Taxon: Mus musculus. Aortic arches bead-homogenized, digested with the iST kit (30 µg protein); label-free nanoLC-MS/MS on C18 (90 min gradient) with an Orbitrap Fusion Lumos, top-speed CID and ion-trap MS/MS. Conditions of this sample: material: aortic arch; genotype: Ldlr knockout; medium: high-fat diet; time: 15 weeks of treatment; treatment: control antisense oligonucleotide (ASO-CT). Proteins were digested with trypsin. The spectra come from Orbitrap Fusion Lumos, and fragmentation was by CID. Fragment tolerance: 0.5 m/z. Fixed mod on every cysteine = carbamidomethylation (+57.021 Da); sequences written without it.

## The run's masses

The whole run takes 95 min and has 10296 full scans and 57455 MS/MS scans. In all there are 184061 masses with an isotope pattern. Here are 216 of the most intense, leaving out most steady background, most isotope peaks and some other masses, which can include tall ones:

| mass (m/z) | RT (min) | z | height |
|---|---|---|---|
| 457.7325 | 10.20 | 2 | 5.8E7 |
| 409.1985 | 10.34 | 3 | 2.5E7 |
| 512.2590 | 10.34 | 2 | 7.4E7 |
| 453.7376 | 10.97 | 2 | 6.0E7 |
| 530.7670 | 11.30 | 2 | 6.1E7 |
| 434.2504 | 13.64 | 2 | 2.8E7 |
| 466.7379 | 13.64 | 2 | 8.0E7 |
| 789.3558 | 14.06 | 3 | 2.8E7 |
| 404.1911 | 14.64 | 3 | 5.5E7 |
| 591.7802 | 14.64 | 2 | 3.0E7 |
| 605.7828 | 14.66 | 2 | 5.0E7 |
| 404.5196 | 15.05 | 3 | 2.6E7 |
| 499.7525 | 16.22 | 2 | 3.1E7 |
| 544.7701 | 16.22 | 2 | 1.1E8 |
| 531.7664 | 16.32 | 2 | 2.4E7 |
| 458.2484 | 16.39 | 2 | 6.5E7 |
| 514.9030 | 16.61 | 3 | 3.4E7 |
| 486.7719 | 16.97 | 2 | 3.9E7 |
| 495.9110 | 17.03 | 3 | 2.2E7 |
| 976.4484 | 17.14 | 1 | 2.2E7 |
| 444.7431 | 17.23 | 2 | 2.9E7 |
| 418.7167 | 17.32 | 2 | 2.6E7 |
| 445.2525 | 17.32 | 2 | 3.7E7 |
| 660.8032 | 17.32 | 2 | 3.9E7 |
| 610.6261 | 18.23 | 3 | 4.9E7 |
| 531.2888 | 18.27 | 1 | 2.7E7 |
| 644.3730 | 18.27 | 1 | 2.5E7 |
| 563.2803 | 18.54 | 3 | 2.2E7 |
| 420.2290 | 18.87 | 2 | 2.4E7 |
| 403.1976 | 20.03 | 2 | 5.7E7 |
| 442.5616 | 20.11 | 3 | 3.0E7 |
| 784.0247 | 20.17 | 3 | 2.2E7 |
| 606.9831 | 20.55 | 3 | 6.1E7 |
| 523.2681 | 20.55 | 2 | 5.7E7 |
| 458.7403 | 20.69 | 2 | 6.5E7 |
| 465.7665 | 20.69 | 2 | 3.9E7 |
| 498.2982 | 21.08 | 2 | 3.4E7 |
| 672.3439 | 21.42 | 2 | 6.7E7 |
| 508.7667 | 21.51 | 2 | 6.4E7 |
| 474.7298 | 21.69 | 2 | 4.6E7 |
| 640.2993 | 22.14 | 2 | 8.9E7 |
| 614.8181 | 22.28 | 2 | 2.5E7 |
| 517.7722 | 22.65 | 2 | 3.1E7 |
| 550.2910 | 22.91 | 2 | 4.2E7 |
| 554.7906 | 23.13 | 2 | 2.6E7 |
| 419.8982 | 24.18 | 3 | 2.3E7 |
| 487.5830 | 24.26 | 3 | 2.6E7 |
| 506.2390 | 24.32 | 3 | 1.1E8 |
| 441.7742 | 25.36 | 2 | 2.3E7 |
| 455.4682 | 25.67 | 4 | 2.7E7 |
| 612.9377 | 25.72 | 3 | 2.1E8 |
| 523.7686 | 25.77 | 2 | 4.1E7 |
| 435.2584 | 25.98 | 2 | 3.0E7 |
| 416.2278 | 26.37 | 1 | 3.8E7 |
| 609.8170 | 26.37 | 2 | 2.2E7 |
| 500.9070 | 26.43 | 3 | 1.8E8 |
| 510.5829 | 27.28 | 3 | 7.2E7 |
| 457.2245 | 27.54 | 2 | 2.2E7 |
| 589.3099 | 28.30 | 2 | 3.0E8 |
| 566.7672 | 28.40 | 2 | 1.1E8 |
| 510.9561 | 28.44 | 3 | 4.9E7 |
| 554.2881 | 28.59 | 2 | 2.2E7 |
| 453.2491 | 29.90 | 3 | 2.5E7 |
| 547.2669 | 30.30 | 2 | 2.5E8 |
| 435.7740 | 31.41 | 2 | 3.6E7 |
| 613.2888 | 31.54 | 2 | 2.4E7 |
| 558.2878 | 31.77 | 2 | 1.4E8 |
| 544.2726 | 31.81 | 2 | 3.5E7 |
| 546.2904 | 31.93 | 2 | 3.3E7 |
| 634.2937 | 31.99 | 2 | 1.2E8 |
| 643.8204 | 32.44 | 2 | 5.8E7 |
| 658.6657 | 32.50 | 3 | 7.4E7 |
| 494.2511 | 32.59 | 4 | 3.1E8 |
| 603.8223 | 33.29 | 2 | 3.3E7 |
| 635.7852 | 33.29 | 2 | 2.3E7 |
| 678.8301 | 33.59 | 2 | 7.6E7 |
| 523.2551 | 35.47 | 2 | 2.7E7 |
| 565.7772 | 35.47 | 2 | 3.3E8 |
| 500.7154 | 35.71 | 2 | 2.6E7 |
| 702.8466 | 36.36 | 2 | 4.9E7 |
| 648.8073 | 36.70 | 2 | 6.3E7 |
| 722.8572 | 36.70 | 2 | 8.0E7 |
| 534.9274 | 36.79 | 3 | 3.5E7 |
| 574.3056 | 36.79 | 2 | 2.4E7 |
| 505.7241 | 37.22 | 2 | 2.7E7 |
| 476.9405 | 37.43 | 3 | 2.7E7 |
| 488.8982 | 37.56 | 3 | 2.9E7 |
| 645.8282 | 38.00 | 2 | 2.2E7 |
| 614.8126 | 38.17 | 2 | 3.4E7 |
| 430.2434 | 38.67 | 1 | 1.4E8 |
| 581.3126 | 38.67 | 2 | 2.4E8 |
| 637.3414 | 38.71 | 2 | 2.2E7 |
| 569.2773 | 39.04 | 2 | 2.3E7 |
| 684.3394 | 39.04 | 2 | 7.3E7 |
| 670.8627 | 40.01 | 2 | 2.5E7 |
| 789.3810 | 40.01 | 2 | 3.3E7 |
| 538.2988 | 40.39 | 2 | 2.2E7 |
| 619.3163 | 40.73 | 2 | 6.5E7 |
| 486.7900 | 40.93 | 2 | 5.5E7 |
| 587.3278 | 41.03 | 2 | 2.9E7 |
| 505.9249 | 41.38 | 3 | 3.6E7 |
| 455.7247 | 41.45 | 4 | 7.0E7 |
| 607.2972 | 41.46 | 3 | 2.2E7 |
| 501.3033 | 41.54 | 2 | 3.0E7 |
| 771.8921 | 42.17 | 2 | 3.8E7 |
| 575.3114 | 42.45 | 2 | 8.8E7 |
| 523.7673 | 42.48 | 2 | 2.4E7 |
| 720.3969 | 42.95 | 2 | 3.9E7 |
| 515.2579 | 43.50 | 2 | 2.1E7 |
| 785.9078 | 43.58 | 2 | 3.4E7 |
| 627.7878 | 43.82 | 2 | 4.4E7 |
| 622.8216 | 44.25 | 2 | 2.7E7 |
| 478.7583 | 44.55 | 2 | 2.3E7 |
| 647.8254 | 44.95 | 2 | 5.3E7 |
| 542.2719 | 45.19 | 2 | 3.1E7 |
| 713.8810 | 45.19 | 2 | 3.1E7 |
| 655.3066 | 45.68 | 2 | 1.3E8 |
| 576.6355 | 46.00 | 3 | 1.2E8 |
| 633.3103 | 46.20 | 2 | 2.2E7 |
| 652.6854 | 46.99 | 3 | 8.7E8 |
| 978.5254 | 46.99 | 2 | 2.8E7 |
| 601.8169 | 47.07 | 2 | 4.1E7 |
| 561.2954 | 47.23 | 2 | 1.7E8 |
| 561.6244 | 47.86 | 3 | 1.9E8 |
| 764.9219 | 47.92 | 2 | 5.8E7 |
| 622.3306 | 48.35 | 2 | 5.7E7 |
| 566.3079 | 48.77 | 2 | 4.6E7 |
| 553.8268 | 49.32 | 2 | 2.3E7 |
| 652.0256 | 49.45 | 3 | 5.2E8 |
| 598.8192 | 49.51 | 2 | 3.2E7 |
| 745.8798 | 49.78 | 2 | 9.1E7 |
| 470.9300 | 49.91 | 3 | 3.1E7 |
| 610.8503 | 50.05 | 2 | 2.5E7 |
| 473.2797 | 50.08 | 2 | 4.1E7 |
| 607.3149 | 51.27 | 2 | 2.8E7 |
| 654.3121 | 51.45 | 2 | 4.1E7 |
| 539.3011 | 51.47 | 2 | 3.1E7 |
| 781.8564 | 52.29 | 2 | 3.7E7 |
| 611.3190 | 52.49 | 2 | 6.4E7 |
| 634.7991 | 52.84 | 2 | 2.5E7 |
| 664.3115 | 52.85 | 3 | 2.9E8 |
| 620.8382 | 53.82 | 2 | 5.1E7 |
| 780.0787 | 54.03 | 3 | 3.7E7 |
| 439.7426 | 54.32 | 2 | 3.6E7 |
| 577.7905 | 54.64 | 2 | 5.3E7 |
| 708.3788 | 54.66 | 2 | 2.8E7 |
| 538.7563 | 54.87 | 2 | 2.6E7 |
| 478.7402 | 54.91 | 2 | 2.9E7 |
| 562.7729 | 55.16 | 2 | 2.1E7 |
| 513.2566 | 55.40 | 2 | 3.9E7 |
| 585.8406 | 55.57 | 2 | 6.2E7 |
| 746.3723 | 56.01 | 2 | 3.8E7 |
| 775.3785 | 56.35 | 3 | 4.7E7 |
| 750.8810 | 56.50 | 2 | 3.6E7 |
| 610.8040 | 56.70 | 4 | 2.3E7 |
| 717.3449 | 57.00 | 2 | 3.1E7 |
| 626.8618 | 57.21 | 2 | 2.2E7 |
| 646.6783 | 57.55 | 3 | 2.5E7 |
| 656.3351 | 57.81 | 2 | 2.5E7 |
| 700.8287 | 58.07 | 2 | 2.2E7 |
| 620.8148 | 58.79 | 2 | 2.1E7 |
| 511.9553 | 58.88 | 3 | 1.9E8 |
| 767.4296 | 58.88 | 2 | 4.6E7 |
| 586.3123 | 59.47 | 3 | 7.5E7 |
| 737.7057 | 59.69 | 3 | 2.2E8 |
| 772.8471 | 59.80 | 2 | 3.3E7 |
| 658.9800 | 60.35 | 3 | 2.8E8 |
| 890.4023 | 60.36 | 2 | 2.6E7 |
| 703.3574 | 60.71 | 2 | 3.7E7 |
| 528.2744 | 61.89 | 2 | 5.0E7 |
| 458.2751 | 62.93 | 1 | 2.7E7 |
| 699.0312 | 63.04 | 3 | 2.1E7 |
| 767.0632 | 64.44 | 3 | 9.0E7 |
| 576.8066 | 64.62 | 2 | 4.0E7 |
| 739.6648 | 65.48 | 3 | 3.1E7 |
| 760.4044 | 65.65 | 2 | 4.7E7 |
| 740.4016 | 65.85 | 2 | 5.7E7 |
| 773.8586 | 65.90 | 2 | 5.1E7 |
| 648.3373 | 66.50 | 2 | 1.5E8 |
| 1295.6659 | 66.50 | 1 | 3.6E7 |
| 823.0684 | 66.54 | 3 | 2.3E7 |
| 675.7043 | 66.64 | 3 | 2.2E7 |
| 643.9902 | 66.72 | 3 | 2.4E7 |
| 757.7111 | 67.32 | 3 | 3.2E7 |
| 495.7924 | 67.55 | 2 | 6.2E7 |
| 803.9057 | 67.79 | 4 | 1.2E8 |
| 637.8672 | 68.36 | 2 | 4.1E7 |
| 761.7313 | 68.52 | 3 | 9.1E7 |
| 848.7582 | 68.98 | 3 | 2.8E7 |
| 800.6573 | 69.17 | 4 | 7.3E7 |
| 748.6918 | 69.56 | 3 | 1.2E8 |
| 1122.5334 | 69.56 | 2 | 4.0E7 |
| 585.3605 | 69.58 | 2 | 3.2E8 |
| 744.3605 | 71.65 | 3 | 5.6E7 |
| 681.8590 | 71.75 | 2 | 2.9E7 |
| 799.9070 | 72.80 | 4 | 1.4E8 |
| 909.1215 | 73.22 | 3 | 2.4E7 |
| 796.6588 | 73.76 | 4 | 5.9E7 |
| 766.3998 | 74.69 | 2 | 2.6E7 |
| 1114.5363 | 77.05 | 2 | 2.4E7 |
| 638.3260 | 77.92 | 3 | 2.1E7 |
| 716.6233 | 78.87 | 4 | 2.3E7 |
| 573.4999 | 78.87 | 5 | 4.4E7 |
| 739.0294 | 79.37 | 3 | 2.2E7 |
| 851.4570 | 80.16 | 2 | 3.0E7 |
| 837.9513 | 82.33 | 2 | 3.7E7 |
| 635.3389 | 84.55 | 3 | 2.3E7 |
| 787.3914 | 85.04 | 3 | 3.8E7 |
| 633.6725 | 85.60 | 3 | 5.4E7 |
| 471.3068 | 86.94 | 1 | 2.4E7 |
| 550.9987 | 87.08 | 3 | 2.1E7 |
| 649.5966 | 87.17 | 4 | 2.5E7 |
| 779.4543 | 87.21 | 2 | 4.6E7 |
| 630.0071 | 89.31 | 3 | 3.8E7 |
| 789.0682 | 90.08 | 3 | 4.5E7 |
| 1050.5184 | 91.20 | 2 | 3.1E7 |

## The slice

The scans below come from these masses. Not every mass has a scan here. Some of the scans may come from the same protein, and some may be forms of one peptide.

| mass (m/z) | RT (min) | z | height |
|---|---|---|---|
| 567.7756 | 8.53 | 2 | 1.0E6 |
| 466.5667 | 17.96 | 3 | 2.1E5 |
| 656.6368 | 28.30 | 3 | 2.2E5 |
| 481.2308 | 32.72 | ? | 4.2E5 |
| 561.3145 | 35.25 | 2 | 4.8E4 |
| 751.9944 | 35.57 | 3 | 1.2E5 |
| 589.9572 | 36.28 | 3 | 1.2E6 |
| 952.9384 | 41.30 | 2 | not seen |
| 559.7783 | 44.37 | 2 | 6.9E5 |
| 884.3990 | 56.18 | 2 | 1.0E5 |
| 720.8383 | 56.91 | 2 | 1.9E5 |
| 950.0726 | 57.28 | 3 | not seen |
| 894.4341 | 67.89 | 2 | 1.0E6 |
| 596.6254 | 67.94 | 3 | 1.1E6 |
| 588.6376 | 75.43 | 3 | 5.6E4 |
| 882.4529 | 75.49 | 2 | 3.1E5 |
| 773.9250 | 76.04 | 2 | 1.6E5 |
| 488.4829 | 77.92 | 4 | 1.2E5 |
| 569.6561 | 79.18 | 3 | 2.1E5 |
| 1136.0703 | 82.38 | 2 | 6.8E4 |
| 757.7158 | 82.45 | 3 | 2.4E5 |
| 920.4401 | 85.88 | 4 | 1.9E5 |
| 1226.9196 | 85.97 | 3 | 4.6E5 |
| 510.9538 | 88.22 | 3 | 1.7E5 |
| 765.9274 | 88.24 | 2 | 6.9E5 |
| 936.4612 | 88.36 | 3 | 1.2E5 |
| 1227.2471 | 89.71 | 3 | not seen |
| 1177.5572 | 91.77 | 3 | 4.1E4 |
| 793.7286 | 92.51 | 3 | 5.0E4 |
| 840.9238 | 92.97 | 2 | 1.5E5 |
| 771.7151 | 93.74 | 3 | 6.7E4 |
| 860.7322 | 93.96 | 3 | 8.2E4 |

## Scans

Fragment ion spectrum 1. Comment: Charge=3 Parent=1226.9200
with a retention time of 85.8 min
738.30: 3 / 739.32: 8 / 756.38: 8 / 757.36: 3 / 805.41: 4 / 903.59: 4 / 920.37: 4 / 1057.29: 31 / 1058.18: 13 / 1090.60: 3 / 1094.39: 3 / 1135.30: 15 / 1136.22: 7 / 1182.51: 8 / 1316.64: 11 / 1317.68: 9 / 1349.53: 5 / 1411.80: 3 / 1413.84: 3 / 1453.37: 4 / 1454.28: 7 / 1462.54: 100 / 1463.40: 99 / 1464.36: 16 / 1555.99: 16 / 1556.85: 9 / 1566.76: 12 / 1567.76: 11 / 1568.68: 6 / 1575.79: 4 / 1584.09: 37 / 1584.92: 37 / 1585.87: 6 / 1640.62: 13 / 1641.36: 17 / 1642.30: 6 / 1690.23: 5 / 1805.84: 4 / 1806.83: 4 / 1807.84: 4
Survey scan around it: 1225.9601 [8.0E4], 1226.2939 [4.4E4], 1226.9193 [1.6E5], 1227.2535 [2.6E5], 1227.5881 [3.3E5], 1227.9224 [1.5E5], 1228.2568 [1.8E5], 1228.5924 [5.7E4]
Annotation: 805.41 = y7; 920.37 = y8 +D; 1090.60 = y10 +GI; 1316.64 = y12 +PE; 1805.84 = y16; 1057.29 = y19^2 +PPL; 1135.30 = y20^2 +R; 1349.53 = y23^2 +NQW; 1413.84 = y24^2 +E; 1462.54 = y25^2 +P; 1584.09 = y27^2 +GW; 1640.62 = y28^2 +L; 1690.23 = y29^2 +V; 756.38 = b7; 1566.76 = b13; 1182.51 = b20^2; 1575.79 = y14-18; 1453.37 = y25-18^2; 738.30 = b7-18; 739.32 = b7-17; 757.36 = b7 isotope; 1317.68 = y12 isotope; 1567.76 = b13 isotope; 1806.83 = y16 isotope
Proposed peptides:
* NGEVLGWPENQWRPPLPDNYPEGIDLETDEAK, probability 90%
From: Angiotensin-converting enzyme (Ace, P09470)

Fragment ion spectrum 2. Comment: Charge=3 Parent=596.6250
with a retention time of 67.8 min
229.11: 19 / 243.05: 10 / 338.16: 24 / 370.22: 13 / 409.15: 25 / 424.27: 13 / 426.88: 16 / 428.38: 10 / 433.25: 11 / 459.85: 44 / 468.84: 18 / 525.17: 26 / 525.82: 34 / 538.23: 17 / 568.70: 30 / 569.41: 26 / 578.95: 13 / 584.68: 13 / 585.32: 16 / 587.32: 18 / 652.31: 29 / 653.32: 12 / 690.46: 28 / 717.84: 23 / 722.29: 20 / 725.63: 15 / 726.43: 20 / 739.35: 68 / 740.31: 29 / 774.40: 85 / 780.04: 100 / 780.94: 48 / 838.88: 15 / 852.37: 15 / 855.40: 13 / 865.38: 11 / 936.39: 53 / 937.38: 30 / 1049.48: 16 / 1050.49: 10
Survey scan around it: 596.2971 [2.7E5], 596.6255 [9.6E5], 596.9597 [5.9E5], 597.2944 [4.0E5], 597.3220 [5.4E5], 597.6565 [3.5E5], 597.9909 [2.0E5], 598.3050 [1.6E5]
Annotation: 338.16 = y2 +YR; 409.15 = y3 +A; 538.23 = y4 +E; 652.31 = y5 +N; 739.35 = y6 +S; 370.22 = y6^2; 852.37 = y7 +I; 426.88 = y7^2; 865.38 = b7; 433.25 = b7^2; 936.39 = b8 +A; 468.84 = b8^2; 1049.48 = b9 +I; 525.17 = b9^2; 568.70 = b10^2 +S; 690.46 = b12^2 +NE; 722.29 = y6-17; 424.27 = b7-18^2; 459.85 = b8-18^2; 653.32 = y5 isotope; 740.31 = y6 isotope; 937.38 = b8 isotope; 1050.49 = b9 isotope
Proposed peptides:
* PLYQDFTAISNEAYR, probability 99%
From: Angiotensin-converting enzyme (Ace, P09470)

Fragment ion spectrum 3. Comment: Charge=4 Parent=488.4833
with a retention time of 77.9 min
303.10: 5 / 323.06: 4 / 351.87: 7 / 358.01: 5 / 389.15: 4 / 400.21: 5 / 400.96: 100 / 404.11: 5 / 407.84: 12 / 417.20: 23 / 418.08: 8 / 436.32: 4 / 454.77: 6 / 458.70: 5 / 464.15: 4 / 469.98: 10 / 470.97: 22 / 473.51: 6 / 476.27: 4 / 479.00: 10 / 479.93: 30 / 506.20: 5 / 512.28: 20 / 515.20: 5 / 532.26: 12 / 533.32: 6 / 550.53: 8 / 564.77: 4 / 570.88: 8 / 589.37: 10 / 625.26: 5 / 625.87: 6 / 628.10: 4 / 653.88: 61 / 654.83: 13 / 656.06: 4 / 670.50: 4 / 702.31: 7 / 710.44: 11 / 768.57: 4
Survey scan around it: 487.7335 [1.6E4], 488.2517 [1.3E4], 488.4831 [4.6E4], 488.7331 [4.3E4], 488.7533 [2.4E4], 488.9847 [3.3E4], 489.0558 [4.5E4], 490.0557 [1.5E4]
Annotation: 653.88 = y12^2; 400.96 = b9^2
Proposed peptides:
* EGGGTELVGTVM[Oxidation]TSNTPER, probability 90%
From: Zinc finger protein 827 (Znf827, Q505G8)

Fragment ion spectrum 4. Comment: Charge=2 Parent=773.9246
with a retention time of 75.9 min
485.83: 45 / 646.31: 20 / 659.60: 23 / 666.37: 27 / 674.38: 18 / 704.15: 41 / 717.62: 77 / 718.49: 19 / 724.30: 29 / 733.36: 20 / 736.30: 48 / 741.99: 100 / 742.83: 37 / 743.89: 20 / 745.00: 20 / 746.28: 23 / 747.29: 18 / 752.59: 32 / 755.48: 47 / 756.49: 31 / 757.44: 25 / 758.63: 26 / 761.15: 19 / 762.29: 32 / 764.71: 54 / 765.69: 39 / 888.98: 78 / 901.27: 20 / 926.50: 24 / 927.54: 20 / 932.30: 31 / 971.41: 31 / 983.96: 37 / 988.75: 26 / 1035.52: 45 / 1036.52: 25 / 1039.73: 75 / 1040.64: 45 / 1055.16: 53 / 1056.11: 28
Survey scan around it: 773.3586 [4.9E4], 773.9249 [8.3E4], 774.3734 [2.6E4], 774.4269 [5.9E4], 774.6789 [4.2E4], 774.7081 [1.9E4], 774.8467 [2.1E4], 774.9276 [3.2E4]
Annotation: 646.31 = y6; 1035.52 = y9 +M[Oxidation]LE; 717.62 = y13^2; 901.27 = b8; 764.71 = precursor-18^2; 1036.52 = y9 isotope
Proposed peptides:
* LPTSIM[Oxidation]LEISDALK, probability 90%
From: ABI family member 3 binding protein (Abi3bp, A0A338P6S8)

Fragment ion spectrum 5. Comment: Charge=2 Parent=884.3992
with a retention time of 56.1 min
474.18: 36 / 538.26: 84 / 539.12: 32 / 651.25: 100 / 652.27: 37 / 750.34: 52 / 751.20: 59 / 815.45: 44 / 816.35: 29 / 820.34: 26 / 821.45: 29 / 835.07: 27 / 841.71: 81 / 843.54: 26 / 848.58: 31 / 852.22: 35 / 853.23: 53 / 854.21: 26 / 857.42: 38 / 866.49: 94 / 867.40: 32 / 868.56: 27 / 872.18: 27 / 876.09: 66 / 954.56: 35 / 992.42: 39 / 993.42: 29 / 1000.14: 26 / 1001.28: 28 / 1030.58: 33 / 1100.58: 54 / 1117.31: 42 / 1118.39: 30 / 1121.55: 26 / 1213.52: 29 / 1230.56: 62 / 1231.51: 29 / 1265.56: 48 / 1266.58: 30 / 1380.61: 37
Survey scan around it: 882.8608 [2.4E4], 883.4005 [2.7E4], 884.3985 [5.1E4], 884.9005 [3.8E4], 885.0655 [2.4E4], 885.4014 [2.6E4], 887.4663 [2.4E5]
Annotation: 538.26 = y4; 651.25 = y5 +I; 750.34 = y6 +V; 992.42 = y8 +LE; 1121.55 = y9 +E; 1265.56 = y11 +GS; 1380.61 = y12 +D; 1117.31 = b10; 1230.56 = b11 +I; 1001.28 = b9-17; 1213.52 = b11-17; 539.12 = y4 isotope; 652.27 = y5 isotope; 993.42 = y8 isotope; 1118.39 = b10 isotope; 1231.51 = b11 isotope; 1266.58 = y11 isotope
Proposed peptides:
* CNLDGSELEVIDTM[Oxidation]R, probability 99%
From: Prolow-density lipoprotein receptor-related protein 1 (Lrp1, Q91ZX7)

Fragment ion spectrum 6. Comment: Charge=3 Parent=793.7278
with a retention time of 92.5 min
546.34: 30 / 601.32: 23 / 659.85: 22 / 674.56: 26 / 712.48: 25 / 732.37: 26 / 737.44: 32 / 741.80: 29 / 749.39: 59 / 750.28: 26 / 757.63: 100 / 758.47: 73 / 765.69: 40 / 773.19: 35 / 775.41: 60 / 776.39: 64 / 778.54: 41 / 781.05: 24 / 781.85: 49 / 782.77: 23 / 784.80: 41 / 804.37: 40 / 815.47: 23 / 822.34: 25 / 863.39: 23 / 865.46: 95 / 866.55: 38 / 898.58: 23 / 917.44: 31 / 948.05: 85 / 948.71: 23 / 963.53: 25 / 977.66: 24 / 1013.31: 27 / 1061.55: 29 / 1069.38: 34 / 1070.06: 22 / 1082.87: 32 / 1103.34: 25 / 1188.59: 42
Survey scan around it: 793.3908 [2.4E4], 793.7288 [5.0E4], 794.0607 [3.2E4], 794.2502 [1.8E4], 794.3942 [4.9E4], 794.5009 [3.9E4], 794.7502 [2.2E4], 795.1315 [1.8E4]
Annotation: 546.34 = y4; 804.37 = y6 +EE; 917.44 = y7 +L; 659.85 = y10^2 +SQW; 822.34 = y13^2 +QPV; 737.44 = b6; 865.46 = b7 +Q; 1061.55 = b9 +PV; 732.37 = b12^2 +SQW; 866.55 = b7 isotope
Proposed peptides:
* ALLEYFQPVSQWLEEQN[Deamidated]QR, probability 35%
* ALLEYFQPVSQWLEEQ[Deamidated]NQR, probability 25%
* ALLEYFQPVSQWLEEQNQ[Deamidated]R, probability 25%
From: Angiotensin-converting enzyme (Ace, P09470)

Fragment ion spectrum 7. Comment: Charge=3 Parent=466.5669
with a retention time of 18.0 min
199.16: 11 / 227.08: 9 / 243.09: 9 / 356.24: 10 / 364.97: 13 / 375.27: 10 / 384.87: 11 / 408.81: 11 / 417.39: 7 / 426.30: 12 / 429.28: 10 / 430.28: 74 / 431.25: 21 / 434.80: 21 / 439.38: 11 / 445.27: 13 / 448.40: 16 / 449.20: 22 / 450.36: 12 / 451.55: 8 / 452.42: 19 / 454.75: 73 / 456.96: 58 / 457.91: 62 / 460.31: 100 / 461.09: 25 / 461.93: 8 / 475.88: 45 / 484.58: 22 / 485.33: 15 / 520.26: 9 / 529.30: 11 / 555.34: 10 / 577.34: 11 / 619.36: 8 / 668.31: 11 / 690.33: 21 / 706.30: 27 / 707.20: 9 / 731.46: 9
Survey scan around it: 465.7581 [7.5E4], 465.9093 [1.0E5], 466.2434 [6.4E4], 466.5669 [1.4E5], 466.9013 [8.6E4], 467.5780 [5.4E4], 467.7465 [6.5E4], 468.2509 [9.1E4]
Annotation: 430.28 = y4; 529.30 = y5 +V; 449.20 = b3 +RYE; 384.87 = b6^2 +DGM[Oxidation]; 484.58 = b8^2 +TV; 356.24 = y3-17; 426.30 = b7-18^2
Proposed peptides:
* RYEDGM[Oxidation]TVGVVR, probability 90%
From: Fibulin-1 (Fbln1, Q08879)

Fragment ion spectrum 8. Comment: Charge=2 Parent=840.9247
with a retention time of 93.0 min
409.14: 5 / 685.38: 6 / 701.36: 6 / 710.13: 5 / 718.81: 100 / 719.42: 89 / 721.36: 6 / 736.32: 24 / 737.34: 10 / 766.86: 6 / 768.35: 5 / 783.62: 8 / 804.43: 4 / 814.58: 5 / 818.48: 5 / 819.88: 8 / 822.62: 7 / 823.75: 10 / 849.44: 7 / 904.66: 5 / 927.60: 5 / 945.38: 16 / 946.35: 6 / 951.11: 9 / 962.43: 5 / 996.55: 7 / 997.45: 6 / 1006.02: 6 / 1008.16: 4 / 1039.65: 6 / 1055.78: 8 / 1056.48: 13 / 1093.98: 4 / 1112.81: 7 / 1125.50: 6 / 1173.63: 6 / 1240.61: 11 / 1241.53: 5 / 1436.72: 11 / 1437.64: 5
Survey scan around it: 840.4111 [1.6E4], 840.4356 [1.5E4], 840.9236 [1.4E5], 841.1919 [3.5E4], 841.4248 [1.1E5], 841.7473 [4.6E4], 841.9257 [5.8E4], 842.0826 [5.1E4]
Annotation: 409.14 = y3 +FDK; 736.32 = y6 +PVM; 849.44 = y7 +L; 996.55 = y8 +F; 1125.50 = y9 +E; 1240.61 = y10 +D; 1436.72 = y12 +PV; 718.81 = y12^2; 685.38 = b6; 945.38 = b8 +FL; 927.60 = b8-18; 804.43 = a7; 737.34 = y6 isotope; 946.35 = b8 isotope; 1241.53 = y10 isotope; 1437.64 = y12 isotope
Proposed peptides:
* MLPVDEFLPVMFDK, probability 99%
From: Procollagen galactosyltransferase 1 (Colgalt1, Q8K297)

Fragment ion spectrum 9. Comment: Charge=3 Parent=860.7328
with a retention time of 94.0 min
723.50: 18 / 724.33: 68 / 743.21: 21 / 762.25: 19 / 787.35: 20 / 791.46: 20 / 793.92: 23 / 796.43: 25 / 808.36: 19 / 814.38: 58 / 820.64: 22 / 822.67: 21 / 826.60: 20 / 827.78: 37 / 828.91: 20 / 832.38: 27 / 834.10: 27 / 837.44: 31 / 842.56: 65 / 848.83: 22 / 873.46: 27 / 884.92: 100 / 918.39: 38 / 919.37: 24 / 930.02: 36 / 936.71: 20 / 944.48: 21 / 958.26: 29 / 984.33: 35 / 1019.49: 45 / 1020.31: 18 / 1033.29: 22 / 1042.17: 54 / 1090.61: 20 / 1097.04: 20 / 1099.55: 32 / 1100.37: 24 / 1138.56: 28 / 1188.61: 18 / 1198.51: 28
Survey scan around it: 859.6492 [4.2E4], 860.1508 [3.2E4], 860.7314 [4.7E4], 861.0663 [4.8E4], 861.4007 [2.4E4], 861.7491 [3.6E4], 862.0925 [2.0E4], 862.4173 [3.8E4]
Annotation: 918.39 = y7; 1019.49 = y8 +T; 1042.17 = y16^2; 1099.55 = y17^2 +D; 1198.51 = y19^2 +VV; 919.37 = y7 isotope; 1020.31 = y8 isotope
Proposed peptides:
* AIVVDPLNGWM[Oxidation]YWTDWEEDPK, probability 90%
From: Prolow-density lipoprotein receptor-related protein 1 (Lrp1, Q91ZX7)

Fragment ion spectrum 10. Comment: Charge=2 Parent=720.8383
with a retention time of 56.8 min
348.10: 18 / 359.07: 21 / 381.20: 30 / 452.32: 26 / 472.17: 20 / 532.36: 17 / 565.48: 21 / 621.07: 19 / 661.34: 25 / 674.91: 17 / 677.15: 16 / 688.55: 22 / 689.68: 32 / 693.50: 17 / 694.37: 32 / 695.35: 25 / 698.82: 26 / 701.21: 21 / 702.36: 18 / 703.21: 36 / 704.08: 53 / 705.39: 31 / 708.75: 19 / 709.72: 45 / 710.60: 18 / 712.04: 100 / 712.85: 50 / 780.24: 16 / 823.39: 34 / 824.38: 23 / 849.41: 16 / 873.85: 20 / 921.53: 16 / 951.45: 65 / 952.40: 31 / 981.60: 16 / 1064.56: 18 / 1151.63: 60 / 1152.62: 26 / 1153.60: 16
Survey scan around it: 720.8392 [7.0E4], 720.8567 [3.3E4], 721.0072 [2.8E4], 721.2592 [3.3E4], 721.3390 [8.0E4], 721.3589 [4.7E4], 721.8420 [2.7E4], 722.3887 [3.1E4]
Annotation: 381.20 = y3 +FSK; 452.32 = y4 +A; 694.37 = y6 +EL; 823.39 = y7 +E; 951.45 = y8 +Q; 1064.56 = y9 +L; 1151.63 = y10 +S; 359.07 = b3-18; 472.17 = b4-18; 712.04 = precursor-18^2; 824.38 = y7 isotope; 952.40 = y8 isotope; 1152.62 = y10 isotope
Proposed peptides:
* CQ[Deamidated]SLQEELAFSK, probability 98%
From: Lamin-B2 (Lmnb2, P21619)

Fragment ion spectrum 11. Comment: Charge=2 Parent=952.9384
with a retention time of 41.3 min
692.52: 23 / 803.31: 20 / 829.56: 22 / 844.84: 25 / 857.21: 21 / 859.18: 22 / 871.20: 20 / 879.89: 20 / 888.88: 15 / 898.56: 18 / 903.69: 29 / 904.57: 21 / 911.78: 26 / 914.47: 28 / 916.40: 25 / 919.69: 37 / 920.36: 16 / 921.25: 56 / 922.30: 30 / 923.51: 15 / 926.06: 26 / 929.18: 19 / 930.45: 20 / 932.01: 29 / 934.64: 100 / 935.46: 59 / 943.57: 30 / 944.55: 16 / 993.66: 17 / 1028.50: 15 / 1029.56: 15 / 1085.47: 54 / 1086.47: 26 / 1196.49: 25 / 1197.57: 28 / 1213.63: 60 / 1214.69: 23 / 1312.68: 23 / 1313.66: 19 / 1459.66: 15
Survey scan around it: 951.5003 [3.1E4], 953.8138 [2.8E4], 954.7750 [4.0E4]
Annotation: 914.47 = y9; 1028.50 = y10 +N; 1085.47 = y11 +G; 1213.63 = y12 +Q; 1312.68 = y13 +V; 1459.66 = y14 +F; 803.31 = b7-17; 943.57 = precursor-18^2; 1086.47 = y11 isotope; 1214.69 = y12 isotope; 1313.66 = y13 isotope
Proposed peptides:
* ENSDFVQGNGADLQDPAK, probability 90%
From: Fibulin-1 (Fbln1, Q08879)

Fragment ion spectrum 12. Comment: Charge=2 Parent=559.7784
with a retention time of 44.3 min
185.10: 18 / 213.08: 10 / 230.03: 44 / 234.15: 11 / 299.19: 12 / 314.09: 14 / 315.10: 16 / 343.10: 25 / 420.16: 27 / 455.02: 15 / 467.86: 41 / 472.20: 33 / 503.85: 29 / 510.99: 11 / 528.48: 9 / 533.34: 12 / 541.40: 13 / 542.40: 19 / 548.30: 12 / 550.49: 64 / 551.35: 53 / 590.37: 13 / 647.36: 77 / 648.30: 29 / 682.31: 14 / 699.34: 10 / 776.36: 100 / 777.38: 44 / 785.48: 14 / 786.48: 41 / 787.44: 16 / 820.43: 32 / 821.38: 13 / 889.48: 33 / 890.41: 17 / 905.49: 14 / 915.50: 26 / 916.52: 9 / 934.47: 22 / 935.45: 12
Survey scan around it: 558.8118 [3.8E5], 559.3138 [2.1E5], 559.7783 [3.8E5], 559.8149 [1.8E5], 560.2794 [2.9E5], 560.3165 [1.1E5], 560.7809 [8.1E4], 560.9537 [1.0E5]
Annotation: 234.15 = y2 +SK; 420.16 = y3 +W; 533.34 = y4 +I; 590.37 = y5 +G; 647.36 = y6 +G; 776.36 = y7 +E; 889.48 = y8 +I; 230.03 = b2 +DN; 343.10 = b3 +I; 472.20 = b4 +E; 699.34 = b7 +GGI; 213.08 = b2-17; 682.31 = b7-17; 315.10 = a3; 550.49 = precursor-18^2; 648.30 = y6 isotope; 777.38 = y7 isotope; 890.41 = y8 isotope
Proposed peptides:
* DNIEGGIWSK, probability 99%
From: ABI family member 3 binding protein (Abi3bp, A0A338P6S8)

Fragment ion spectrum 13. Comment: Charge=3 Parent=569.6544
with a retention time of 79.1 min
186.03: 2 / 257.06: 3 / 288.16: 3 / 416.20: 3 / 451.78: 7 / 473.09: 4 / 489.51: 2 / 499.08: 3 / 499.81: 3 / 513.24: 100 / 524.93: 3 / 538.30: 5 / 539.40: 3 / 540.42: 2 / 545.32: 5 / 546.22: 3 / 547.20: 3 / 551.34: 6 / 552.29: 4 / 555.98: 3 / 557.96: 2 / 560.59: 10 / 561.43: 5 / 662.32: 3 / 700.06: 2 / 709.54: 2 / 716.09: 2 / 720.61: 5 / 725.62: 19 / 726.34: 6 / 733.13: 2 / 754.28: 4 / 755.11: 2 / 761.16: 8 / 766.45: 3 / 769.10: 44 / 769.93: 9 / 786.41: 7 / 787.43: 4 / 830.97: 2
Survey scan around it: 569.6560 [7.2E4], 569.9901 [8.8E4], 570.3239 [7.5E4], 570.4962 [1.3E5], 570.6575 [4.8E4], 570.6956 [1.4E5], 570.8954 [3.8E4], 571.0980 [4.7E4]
Annotation: 288.16 = y2 +LR; 416.20 = y3 +Q; 545.32 = y4 +E; 786.41 = y7 +GAL; 725.62 = y14^2; 186.03 = b2 +NA; 257.06 = b3 +A; 538.30 = b6 +PAL; 766.45 = b16^2
Proposed peptides:
* NAAPALPATLGALEQLR picked at isotope +1, probability 15%
* NAAPALPATLGALEQ[Deamidated]LR, probability 15%
From: Procollagen galactosyltransferase 1 (Colgalt1, Q8K297), if the peptide is right

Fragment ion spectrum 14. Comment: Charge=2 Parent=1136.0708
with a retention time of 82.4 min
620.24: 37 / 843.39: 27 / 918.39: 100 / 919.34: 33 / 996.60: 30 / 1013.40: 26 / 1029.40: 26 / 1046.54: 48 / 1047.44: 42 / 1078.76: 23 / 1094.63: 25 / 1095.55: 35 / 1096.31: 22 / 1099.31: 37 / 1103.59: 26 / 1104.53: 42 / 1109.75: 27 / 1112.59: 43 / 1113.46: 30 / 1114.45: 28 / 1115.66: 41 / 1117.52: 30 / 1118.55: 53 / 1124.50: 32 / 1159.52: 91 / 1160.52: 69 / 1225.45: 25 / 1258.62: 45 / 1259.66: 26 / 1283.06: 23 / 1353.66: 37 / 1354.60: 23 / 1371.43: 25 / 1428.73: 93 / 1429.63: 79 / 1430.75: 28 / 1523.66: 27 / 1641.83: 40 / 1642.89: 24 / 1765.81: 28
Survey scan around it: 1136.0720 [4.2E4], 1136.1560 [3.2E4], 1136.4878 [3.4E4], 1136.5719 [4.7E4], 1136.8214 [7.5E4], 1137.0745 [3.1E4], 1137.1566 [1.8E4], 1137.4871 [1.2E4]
Annotation: 620.24 = y5; 918.39 = y8 +GLQ; 1046.54 = y9 +Q; 1159.52 = y10 +L; 1258.62 = y11 +V; 1428.73 = y13 +GL; 1641.83 = y16 +GGV; 843.39 = b9; 1013.40 = b11 +GL; 1112.59 = b12 +V; 1353.66 = b14 +LQ; 1523.66 = b16 +GL; 1029.40 = y9-17; 1094.63 = b12-18; 1095.55 = b12-17; 919.34 = y8 isotope; 1113.46 = b12 isotope; 1160.52 = y10 isotope; 1259.66 = y11 isotope; 1354.60 = b14 isotope; 1429.63 = y13 isotope; 1642.89 = y16 isotope
Proposed peptides:
* TNELGDGGVGLVLQGLQN[Deamidated]PTCK, probability 65%
* TNELGDGGVGLVLQGLQ[Deamidated]NPTCK, probability 5%
From: Ribonuclease inhibitor (Rnh1, Q91VI7), if the peptide is right

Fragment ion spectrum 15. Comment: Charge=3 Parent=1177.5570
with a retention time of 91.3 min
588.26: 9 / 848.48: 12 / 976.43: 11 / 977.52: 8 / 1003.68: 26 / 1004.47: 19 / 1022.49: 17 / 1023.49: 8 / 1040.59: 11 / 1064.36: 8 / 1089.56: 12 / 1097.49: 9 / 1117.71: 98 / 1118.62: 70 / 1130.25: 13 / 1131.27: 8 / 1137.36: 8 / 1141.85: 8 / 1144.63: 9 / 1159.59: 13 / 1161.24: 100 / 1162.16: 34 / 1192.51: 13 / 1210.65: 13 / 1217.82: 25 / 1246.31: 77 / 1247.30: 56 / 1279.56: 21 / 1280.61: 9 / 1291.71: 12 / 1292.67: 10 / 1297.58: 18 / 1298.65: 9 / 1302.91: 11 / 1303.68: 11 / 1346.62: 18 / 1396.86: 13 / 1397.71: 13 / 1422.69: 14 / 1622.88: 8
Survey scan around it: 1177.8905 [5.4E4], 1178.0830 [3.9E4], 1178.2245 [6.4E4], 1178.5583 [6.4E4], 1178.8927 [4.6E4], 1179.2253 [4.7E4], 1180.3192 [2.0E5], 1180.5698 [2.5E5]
Annotation: 1003.68 = y17^2; 1117.71 = y19^2 +PM; 1161.24 = y20^2 +S; 1217.82 = y21^2 +L; 1246.31 = y22^2 +G; 1302.91 = y23^2 +L; 1346.62 = y24^2 +S; 1396.86 = y25^2 +T; 1144.63 = y30^3; 1040.59 = b9; 1097.49 = b10 +G; 1210.65 = b11 +L; 1297.58 = b12 +S; 1622.88 = b15 +PMP; 1022.49 = b9-18; 1192.51 = b11-18; 1279.56 = b12-18; 1023.49 = b9-18 isotope; 1280.61 = b12-18 isotope; 1298.65 = b12 isotope
Proposed peptides:
* VSEEFFTSLGLSPMPPEFWAESM[Oxidation]LEKPTDGR, probability 85%
* VSEEFFTSLGLSPM[Oxidation]PPEFWAESMLEKPTDGR, probability 5%
From: Angiotensin-converting enzyme (Ace, P09470)

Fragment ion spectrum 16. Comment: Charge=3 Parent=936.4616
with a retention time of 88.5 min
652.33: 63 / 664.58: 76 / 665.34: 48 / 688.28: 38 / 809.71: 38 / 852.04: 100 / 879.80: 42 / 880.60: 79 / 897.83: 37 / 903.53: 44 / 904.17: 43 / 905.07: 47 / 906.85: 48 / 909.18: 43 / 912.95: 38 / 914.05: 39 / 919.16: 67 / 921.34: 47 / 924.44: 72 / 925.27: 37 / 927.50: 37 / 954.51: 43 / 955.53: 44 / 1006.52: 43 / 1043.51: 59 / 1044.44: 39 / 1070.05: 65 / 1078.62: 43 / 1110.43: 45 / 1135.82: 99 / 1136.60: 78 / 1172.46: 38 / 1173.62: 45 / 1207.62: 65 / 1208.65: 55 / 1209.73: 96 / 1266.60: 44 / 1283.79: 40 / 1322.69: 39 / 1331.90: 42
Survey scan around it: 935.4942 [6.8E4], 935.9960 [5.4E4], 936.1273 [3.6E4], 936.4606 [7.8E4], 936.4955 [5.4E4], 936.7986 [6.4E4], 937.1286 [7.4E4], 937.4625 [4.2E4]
Annotation: 652.33 = y5; 880.60 = y7 +DI; 1043.51 = y8 +Y; 1172.46 = y9 +E; 927.50 = y16^2; 954.51 = b8; 1078.62 = b19^2; 1135.82 = b20^2 +N; 1044.44 = y8 isotope
Proposed peptides:
* HLYSLNLLSTEGSGYEYDINFLMK, probability 90%
From: Angiotensin-converting enzyme (Ace, P09470)

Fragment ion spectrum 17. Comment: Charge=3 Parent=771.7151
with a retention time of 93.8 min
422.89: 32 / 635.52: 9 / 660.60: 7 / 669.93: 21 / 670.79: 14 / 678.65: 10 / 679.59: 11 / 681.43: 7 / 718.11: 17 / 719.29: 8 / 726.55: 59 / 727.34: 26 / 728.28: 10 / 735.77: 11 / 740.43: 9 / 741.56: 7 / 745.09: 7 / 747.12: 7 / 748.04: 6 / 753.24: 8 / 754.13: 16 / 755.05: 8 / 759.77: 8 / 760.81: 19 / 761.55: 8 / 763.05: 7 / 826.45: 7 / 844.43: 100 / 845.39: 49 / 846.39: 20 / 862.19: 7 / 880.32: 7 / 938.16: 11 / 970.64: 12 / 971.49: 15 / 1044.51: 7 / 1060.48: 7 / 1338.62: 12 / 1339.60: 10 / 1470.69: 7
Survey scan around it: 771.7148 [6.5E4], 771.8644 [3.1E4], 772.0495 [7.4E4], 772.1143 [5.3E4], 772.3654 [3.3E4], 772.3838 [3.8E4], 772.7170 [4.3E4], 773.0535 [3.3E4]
Annotation: 844.43 = y7; 422.89 = y7^2; 1044.51 = y9 +SL; 635.52 = b11^2; 678.65 = b12^2 +S; 735.77 = b13^2 +L; 826.45 = y7-18; 1338.62 = b12-18; 669.93 = b12-18^2; 726.55 = b13-18^2; 753.24 = a7; 845.39 = y7 isotope; 1339.60 = b12-18 isotope
Proposed peptides:
* GM[Oxidation]YGIENEVFLSLPCILN[Deamidated]AR, probability 55%
From: L-lactate dehydrogenase B chain (Ldhb, P16125), if the peptide is right

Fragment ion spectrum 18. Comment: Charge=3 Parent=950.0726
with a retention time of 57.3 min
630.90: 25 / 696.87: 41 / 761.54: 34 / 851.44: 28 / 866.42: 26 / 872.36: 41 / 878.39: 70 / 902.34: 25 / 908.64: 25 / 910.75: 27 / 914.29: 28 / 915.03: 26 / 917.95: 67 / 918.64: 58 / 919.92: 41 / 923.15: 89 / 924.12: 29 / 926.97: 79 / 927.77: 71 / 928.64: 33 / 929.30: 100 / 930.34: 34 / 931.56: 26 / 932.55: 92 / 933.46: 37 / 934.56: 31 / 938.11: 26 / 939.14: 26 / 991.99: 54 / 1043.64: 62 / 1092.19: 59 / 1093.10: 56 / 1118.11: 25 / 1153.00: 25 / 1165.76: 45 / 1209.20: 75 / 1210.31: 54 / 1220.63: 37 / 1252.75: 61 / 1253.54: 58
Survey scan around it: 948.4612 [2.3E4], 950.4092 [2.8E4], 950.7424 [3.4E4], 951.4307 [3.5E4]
Annotation: 696.87 = y12^2; 761.54 = y13^2 +E; 991.99 = y17^2; 1092.19 = y19^2 +SI; 1165.76 = y20^2 +M[Oxidation]; 1209.20 = y21^2 +S; 1252.75 = y22^2 +S; 878.39 = y23^3 +Q; 866.42 = b8; 1220.63 = b22^2
Proposed peptides:
* SEQSSM[Oxidation]SIEFGQESPEHSLAM[Oxidation]DFSR, probability 90%
From: Microtubule-associated protein 1B (Map1b, P14873)

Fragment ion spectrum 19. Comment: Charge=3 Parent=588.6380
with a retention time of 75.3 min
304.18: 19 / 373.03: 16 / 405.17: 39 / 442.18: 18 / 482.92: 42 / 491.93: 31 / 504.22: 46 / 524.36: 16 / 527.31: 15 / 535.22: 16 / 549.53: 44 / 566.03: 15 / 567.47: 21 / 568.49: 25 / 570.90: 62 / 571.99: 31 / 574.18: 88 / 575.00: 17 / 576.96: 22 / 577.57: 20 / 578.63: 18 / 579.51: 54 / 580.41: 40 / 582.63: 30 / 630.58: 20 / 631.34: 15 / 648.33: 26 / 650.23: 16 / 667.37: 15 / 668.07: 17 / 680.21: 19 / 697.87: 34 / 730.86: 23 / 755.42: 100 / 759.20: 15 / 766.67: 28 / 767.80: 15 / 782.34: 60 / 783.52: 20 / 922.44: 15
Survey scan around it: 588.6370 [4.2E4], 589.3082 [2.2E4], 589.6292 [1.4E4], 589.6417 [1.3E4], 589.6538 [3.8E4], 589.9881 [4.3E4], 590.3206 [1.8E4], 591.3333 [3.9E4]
Annotation: 304.18 = y2 +ER; 405.17 = y3 +T; 504.22 = y4 +V; 667.37 = y5 +Y; 782.34 = y6 +D; 576.96 = y10^2; 442.18 = b8^2; 549.53 = b10^2 +VD; 680.21 = b12^2 +YV; 730.86 = b13^2 +T; 650.23 = y5-17; 482.92 = b9-18^2 or y8-18^2; 491.93 = b9^2 or y8^2; 582.63 = precursor-18^3; 783.52 = y6 isotope
Proposed peptides:
* ITWPNGLTVDYVTER, probability 90%
From: Prolow-density lipoprotein receptor-related protein 1 (Lrp1, Q91ZX7)

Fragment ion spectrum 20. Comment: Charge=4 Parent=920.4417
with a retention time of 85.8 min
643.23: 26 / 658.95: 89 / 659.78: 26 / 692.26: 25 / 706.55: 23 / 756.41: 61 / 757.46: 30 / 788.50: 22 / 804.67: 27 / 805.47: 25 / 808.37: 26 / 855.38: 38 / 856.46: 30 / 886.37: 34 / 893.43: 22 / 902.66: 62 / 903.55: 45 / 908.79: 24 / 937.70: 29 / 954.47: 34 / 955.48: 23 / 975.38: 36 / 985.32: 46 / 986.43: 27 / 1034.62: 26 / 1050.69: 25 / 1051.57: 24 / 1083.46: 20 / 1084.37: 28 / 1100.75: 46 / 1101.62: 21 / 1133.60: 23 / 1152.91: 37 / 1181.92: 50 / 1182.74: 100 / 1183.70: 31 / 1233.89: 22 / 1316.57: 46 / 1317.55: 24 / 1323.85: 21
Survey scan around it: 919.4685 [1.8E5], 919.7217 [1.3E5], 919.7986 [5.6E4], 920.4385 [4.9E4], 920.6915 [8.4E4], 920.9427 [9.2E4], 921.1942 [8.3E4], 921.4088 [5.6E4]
Annotation: 692.26 = y6; 1316.57 = y12; 658.95 = y12^2; 975.38 = y25^3; 756.41 = b7; 937.70 = b16^2; 1100.75 = b19^2 +PDN; 1181.92 = b20^2 +Y; 1323.85 = b23^2 +PEG; 1034.62 = b18-18^2; 757.46 = b7 isotope; 1317.55 = y12 isotope
Proposed peptides:
* NGEVLGWPENQWRPPLPDNYPEGIDLETDEAK, probability 90%
From: Angiotensin-converting enzyme (Ace, P09470)

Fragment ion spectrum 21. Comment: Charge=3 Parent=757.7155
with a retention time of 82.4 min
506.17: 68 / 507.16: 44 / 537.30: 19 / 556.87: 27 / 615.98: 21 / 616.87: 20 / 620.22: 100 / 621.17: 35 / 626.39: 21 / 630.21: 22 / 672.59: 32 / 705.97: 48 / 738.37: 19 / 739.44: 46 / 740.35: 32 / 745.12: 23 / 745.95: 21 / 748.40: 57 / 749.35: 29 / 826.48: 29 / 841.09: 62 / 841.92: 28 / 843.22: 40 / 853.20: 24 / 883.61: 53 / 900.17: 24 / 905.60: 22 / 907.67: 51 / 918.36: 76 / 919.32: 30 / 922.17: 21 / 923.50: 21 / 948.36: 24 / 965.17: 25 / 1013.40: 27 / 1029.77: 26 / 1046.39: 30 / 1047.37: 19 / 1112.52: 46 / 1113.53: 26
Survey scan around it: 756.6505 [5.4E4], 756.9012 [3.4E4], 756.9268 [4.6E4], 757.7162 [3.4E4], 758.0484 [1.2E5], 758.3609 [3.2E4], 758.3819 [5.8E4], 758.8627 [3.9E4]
Annotation: 620.22 = y5; 748.40 = y6 +Q; 918.36 = y8 +GL; 1046.39 = y9 +Q; 907.67 = y18^2; 630.21 = b6; 843.22 = b9 +GGV; 1013.40 = b11 +GL; 1112.52 = b12 +V; 556.87 = b12^2; 705.97 = b15^2 +LQG; 826.48 = b17^2 +LQ; 923.50 = b19-18^2; 621.17 = y5 isotope; 749.35 = y6 isotope; 919.32 = y8 isotope; 1047.37 = y9 isotope; 1113.53 = b12 isotope
Proposed peptides:
* TNELGDGGVGLVLQGLQN[Deamidated]PTCK, probability 50%
From: Ribonuclease inhibitor (Rnh1, Q91VI7), if the peptide is right

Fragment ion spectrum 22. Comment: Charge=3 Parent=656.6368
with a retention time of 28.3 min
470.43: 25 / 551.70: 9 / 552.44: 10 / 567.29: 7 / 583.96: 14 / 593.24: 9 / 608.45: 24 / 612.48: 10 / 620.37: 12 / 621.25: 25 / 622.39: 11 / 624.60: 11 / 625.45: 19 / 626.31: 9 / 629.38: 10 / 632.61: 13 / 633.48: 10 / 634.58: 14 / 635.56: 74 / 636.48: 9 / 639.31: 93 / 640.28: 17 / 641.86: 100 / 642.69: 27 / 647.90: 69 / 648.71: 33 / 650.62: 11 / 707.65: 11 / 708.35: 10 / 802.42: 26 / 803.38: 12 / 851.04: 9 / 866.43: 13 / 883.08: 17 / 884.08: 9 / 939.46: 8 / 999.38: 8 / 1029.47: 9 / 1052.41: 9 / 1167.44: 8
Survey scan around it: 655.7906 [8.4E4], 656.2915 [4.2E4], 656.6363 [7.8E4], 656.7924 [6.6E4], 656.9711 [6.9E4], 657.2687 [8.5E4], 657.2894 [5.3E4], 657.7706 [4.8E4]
Annotation: 708.35 = y6; 866.43 = y8 +TG; 1029.47 = y9 +Y; 583.96 = y10^2 +H; 802.42 = b7; 939.46 = b8 +H; 470.43 = b8^2; 551.70 = b9^2 +Y; 883.08 = b15^2; 593.24 = b10-18^2; 803.38 = b7 isotope
Proposed peptides:
* RGQ[Deamidated]TCVVHYTGM[Oxidation]LEDGK, probability 75%
From: Peptidyl-prolyl cis-trans isomerase FKBP1A (Fkbp1a, P26883), if the peptide is right

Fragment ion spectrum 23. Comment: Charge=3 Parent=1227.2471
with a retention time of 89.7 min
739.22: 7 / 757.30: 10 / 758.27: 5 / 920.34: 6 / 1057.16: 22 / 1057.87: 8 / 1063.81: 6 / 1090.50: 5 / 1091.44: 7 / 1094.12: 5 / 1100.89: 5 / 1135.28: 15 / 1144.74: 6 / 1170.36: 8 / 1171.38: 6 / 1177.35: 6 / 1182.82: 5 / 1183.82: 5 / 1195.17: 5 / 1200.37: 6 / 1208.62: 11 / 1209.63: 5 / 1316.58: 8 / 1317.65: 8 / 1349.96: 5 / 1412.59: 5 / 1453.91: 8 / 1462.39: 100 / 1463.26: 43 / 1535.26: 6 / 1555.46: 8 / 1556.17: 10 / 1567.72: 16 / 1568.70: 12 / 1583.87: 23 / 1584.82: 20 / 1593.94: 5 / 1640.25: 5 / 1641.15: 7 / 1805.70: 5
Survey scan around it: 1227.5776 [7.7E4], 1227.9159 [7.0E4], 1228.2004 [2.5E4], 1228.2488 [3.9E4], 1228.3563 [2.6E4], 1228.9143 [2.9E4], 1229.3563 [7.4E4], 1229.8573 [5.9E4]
Against scan 1, this peptide measures about 0.98 Da heavier. Recurring here: that scan's y10, y12, y16, y19^2, y20^2, y25^2, y27^2 and y28^2.
Annotation: 920.34 = y8; 1090.50 = y10 +GI; 1316.58 = y12 +PE; 1805.70 = y16; 1057.16 = y19^2 +PPL; 1135.28 = y20^2 +R; 1462.39 = y25^2; 1555.46 = y26^2 +W; 1583.87 = y27^2 +G; 1640.25 = y28^2 +L; 1094.12 = y28^3; 757.30 = b7; 1567.72 = b13; 1100.89 = b19^2; 739.22 = b7-18; 1208.62 = b11-17; 758.27 = b7 isotope; 1209.63 = b11-17 isotope; 1317.65 = y12 isotope; 1568.70 = b13 isotope
Proposed peptides:
* N[Deamidated]GEVLGWPENQWRPPLPDNYPEGIDLETDEAK, probability 85%
From: Angiotensin-converting enzyme (Ace, P09470)

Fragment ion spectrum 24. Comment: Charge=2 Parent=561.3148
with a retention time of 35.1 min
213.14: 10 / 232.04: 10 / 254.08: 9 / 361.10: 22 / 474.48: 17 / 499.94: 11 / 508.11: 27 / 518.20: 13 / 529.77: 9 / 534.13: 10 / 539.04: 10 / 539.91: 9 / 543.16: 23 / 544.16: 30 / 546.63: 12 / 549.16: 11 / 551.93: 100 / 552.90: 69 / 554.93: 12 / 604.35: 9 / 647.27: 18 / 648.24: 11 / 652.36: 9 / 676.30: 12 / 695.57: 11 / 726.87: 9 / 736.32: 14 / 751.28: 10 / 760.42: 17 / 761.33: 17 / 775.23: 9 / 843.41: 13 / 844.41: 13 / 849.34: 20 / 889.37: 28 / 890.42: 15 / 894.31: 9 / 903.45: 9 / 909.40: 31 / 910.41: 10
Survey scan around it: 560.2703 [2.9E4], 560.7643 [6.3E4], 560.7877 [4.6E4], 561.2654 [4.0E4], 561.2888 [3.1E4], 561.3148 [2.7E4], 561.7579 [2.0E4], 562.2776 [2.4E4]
Annotation: 652.36 = y6; 751.28 = y7 +V; 909.40 = y9 +SA; 213.14 = b2 +LV; 843.41 = b8-18; 551.93 = precursor-18^2; 910.41 = y9 isotope
Proposed peptides:
* LVSAVVEYGGK, probability 65%
From: Vacuolar protein sorting-associated protein 45 (Vps45, P97390), if the peptide is right

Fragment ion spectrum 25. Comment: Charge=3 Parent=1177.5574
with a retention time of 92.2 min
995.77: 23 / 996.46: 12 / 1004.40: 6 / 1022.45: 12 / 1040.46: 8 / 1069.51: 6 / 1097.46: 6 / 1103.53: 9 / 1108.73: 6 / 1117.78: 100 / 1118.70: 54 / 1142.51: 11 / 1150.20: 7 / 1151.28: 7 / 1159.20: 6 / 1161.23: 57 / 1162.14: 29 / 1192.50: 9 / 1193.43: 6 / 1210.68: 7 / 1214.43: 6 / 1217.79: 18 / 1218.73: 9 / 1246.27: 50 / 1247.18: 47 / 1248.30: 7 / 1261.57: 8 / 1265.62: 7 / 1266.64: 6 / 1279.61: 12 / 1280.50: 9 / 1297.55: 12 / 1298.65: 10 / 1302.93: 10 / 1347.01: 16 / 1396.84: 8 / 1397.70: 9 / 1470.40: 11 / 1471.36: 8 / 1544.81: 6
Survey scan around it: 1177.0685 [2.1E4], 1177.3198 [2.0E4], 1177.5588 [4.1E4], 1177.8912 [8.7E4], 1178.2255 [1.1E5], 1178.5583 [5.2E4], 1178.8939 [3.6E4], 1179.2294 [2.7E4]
The same precursor as scan 15. A modification may sit on another residue here, which would move the fragments between the two sites. Shared peaks include scan 15's b11, b12, y19^2, y20^2, y21^2, y22^2, y23^2 and y25^2.
Annotation: 995.77 = y17^2; 1117.78 = y19^2 +PM[Oxidation]; 1161.23 = y20^2 +S; 1217.79 = y21^2 +L; 1246.27 = y22^2 +G; 1302.93 = y23^2 +L; 1396.84 = y25^2 +TS; 1470.40 = y26^2 +F; 1040.46 = b9; 1097.46 = b10 +G; 1210.68 = b11 +L; 1297.55 = b12 +S; 1022.45 = b9-18; 1192.50 = b11-18; 1279.61 = b12-18; 1193.43 = b11-18 isotope; 1280.50 = b12-18 isotope; 1298.65 = b12 isotope
Proposed peptides:
* VSEEFFTSLGLSPM[Oxidation]PPEFWAESMLEKPTDGR, probability 80%
* VSEEFFTSLGLSPMPPEFWAESM[Oxidation]LEKPTDGR, probability 10%
From: Angiotensin-converting enzyme (Ace, P09470)

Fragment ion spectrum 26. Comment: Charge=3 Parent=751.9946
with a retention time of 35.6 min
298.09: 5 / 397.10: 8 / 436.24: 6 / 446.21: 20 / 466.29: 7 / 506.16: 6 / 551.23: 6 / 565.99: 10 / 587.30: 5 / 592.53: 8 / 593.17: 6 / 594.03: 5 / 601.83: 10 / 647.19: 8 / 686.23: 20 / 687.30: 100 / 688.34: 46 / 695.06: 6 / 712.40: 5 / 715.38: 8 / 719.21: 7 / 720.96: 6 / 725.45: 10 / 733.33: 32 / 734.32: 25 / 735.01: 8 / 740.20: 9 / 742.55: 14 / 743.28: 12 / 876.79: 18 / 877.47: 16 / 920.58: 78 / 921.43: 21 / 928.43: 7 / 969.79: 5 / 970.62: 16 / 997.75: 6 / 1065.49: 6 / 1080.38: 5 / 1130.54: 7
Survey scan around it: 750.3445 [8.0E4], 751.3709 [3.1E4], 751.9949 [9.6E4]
Annotation: 733.33 = y12^2; 565.99 = y14^3 +DD; 876.79 = y15^2 +G; 920.58 = y16^2 +S; 969.79 = y17^2 +V; 647.19 = y17^3; 298.09 = b3-18; 397.10 = b4-18; 928.43 = b9-17; 686.23 = b13-18^2
Proposed peptides:
* ESVVSGDDRAEEDM[Oxidation]DDVLEK, probability 90%
From: Microtubule-associated protein 1B (Map1b, P14873)

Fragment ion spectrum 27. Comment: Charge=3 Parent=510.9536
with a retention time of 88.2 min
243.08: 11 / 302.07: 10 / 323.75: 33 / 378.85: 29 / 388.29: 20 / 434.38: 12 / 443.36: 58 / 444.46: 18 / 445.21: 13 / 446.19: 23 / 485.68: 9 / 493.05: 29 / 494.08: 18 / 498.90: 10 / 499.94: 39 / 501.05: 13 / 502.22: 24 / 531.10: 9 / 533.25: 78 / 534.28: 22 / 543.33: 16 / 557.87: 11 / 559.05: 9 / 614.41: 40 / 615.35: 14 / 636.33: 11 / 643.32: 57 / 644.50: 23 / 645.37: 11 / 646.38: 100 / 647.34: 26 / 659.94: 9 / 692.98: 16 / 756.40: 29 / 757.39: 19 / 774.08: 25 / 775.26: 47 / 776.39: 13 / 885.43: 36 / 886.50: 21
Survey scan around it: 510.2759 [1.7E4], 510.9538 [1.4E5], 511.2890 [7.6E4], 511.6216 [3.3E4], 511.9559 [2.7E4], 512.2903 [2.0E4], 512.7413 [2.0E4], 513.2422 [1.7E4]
Annotation: 446.19 = y4; 533.25 = y5 +S; 646.38 = y6 +I; 323.75 = y6^2; 775.26 = y7 +E; 388.29 = y7^2; 445.21 = y8^2 +L; 643.32 = b6; 756.40 = b7 +L; 378.85 = b7^2; 885.43 = b8 +E; 443.36 = b8^2; 499.94 = b9^2 +I; 543.33 = b10^2 +S; 636.33 = b12^2 +DA; 692.98 = b13^2 +L; 243.08 = y2-17; 434.38 = b8-18^2; 534.28 = y5 isotope; 644.50 = b6 isotope; 647.34 = y6 isotope; 776.39 = y7 isotope; 886.50 = b8 isotope
Proposed peptides:
* LPTSIMLEISDALK, probability 90%
From: ABI family member 3 binding protein (Abi3bp, A0A338P6S8)

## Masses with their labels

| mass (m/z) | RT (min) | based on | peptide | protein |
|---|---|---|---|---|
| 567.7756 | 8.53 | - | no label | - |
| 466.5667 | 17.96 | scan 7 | RYEDGM[Oxidation]TVGVVR | Fbln1 |
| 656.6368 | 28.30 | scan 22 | RGQ[Deamidated]TCVVHYTGM[Oxidation]LEDGK (uncertain) | Fkbp1a, if the peptide is right |
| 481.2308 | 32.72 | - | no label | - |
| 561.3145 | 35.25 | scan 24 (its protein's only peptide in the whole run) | LVSAVVEYGGK (uncertain) | Vps45, if the peptide is right (rests on one peptide) |
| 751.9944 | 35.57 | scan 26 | ESVVSGDDRAEEDM[Oxidation]DDVLEK | Map1b |
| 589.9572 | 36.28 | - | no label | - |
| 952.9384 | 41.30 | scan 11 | ENSDFVQGNGADLQDPAK | Fbln1 |
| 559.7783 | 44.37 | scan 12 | DNIEGGIWSK | Abi3bp |
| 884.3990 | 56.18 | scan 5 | CNLDGSELEVIDTM[Oxidation]R | Lrp1 |
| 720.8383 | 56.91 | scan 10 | CQ[Deamidated]SLQEELAFSK | Lmnb2 |
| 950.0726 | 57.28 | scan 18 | SEQSSM[Oxidation]SIEFGQESPEHSLAM[Oxidation]DFSR | Map1b |
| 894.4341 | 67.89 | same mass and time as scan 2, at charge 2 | PLYQDFTAISNEAYR | Ace |
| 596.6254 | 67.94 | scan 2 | PLYQDFTAISNEAYR | Ace |
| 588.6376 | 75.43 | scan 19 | ITWPNGLTVDYVTER | Lrp1 |
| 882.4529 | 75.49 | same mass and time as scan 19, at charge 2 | ITWPNGLTVDYVTER | Lrp1 |
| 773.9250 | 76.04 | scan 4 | LPTSIM[Oxidation]LEISDALK | Abi3bp |
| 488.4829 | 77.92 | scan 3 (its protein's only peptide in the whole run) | EGGGTELVGTVM[Oxidation]TSNTPER | Znf827 (rests on one peptide) |
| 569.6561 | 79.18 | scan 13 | NAAPALPATLGALEQLR picked at isotope +1 (only a guess) | Colgalt1, if the peptide is right |
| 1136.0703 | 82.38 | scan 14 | TNELGDGGVGLVLQGLQN[Deamidated]PTCK (uncertain) | Rnh1, if the peptide is right |
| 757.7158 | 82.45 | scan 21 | TNELGDGGVGLVLQGLQN[Deamidated]PTCK (only a guess) | Rnh1, if the peptide is right |
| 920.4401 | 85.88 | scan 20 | NGEVLGWPENQWRPPLPDNYPEGIDLETDEAK | Ace |
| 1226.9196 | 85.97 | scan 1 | NGEVLGWPENQWRPPLPDNYPEGIDLETDEAK | Ace |
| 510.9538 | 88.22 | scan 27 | LPTSIMLEISDALK | Abi3bp |
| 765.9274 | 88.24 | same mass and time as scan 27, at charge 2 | LPTSIMLEISDALK | Abi3bp |
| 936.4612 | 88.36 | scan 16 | HLYSLNLLSTEGSGYEYDINFLMK | Ace |
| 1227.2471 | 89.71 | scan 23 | N[Deamidated]GEVLGWPENQWRPPLPDNYPEGIDLETDEAK | Ace |
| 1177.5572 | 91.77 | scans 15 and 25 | VSEEFFTSLGLSPMPPEFWAESM[Oxidation]LEKPTDGR (site uncertain) | Ace |
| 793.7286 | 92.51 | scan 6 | ALLEYFQPVSQWLEEQN[Deamidated]QR (site uncertain) | Ace |
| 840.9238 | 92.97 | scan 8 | MLPVDEFLPVMFDK | Colgalt1 |
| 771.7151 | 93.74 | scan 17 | GM[Oxidation]YGIENEVFLSLPCILN[Deamidated]AR (uncertain) | Ldhb, if the peptide is right |
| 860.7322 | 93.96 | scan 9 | AIVVDPLNGWM[Oxidation]YWTDWEEDPK | Lrp1 |

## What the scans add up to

- Scans 1, 2, 6, 15, 16, 20, 23 and 25: 5 peptides of Angiotensin-converting enzyme (Ace, P09470). These scans cover residues 207-221, 330-360, 603-653 and 1036-1059 of its 1312 residues.
- Scans 4, 12 and 27: 2 peptides of ABI family member 3 binding protein (Abi3bp, A0A338P6S8). These scans cover residues 196-205 and 286-299 of its 1637 residues.
- Scans 5, 9 and 19: 3 peptides of Prolow-density lipoprotein receptor-related protein 1 (Lrp1, Q91ZX7). These scans cover residues 653-673, 1770-1784 and 3189-3203 of its 4545 residues.
- Scans 7 and 11: 2 peptides of Fibulin-1 (Fbln1, Q08879). These scans cover residues 149-166 and 652-663 of its 705 residues.
- Scans 18 and 26: 2 peptides of Microtubule-associated protein 1B (Map1b, P14873). These scans cover residues 988-1007 and 1636-1660 of its 2464 residues.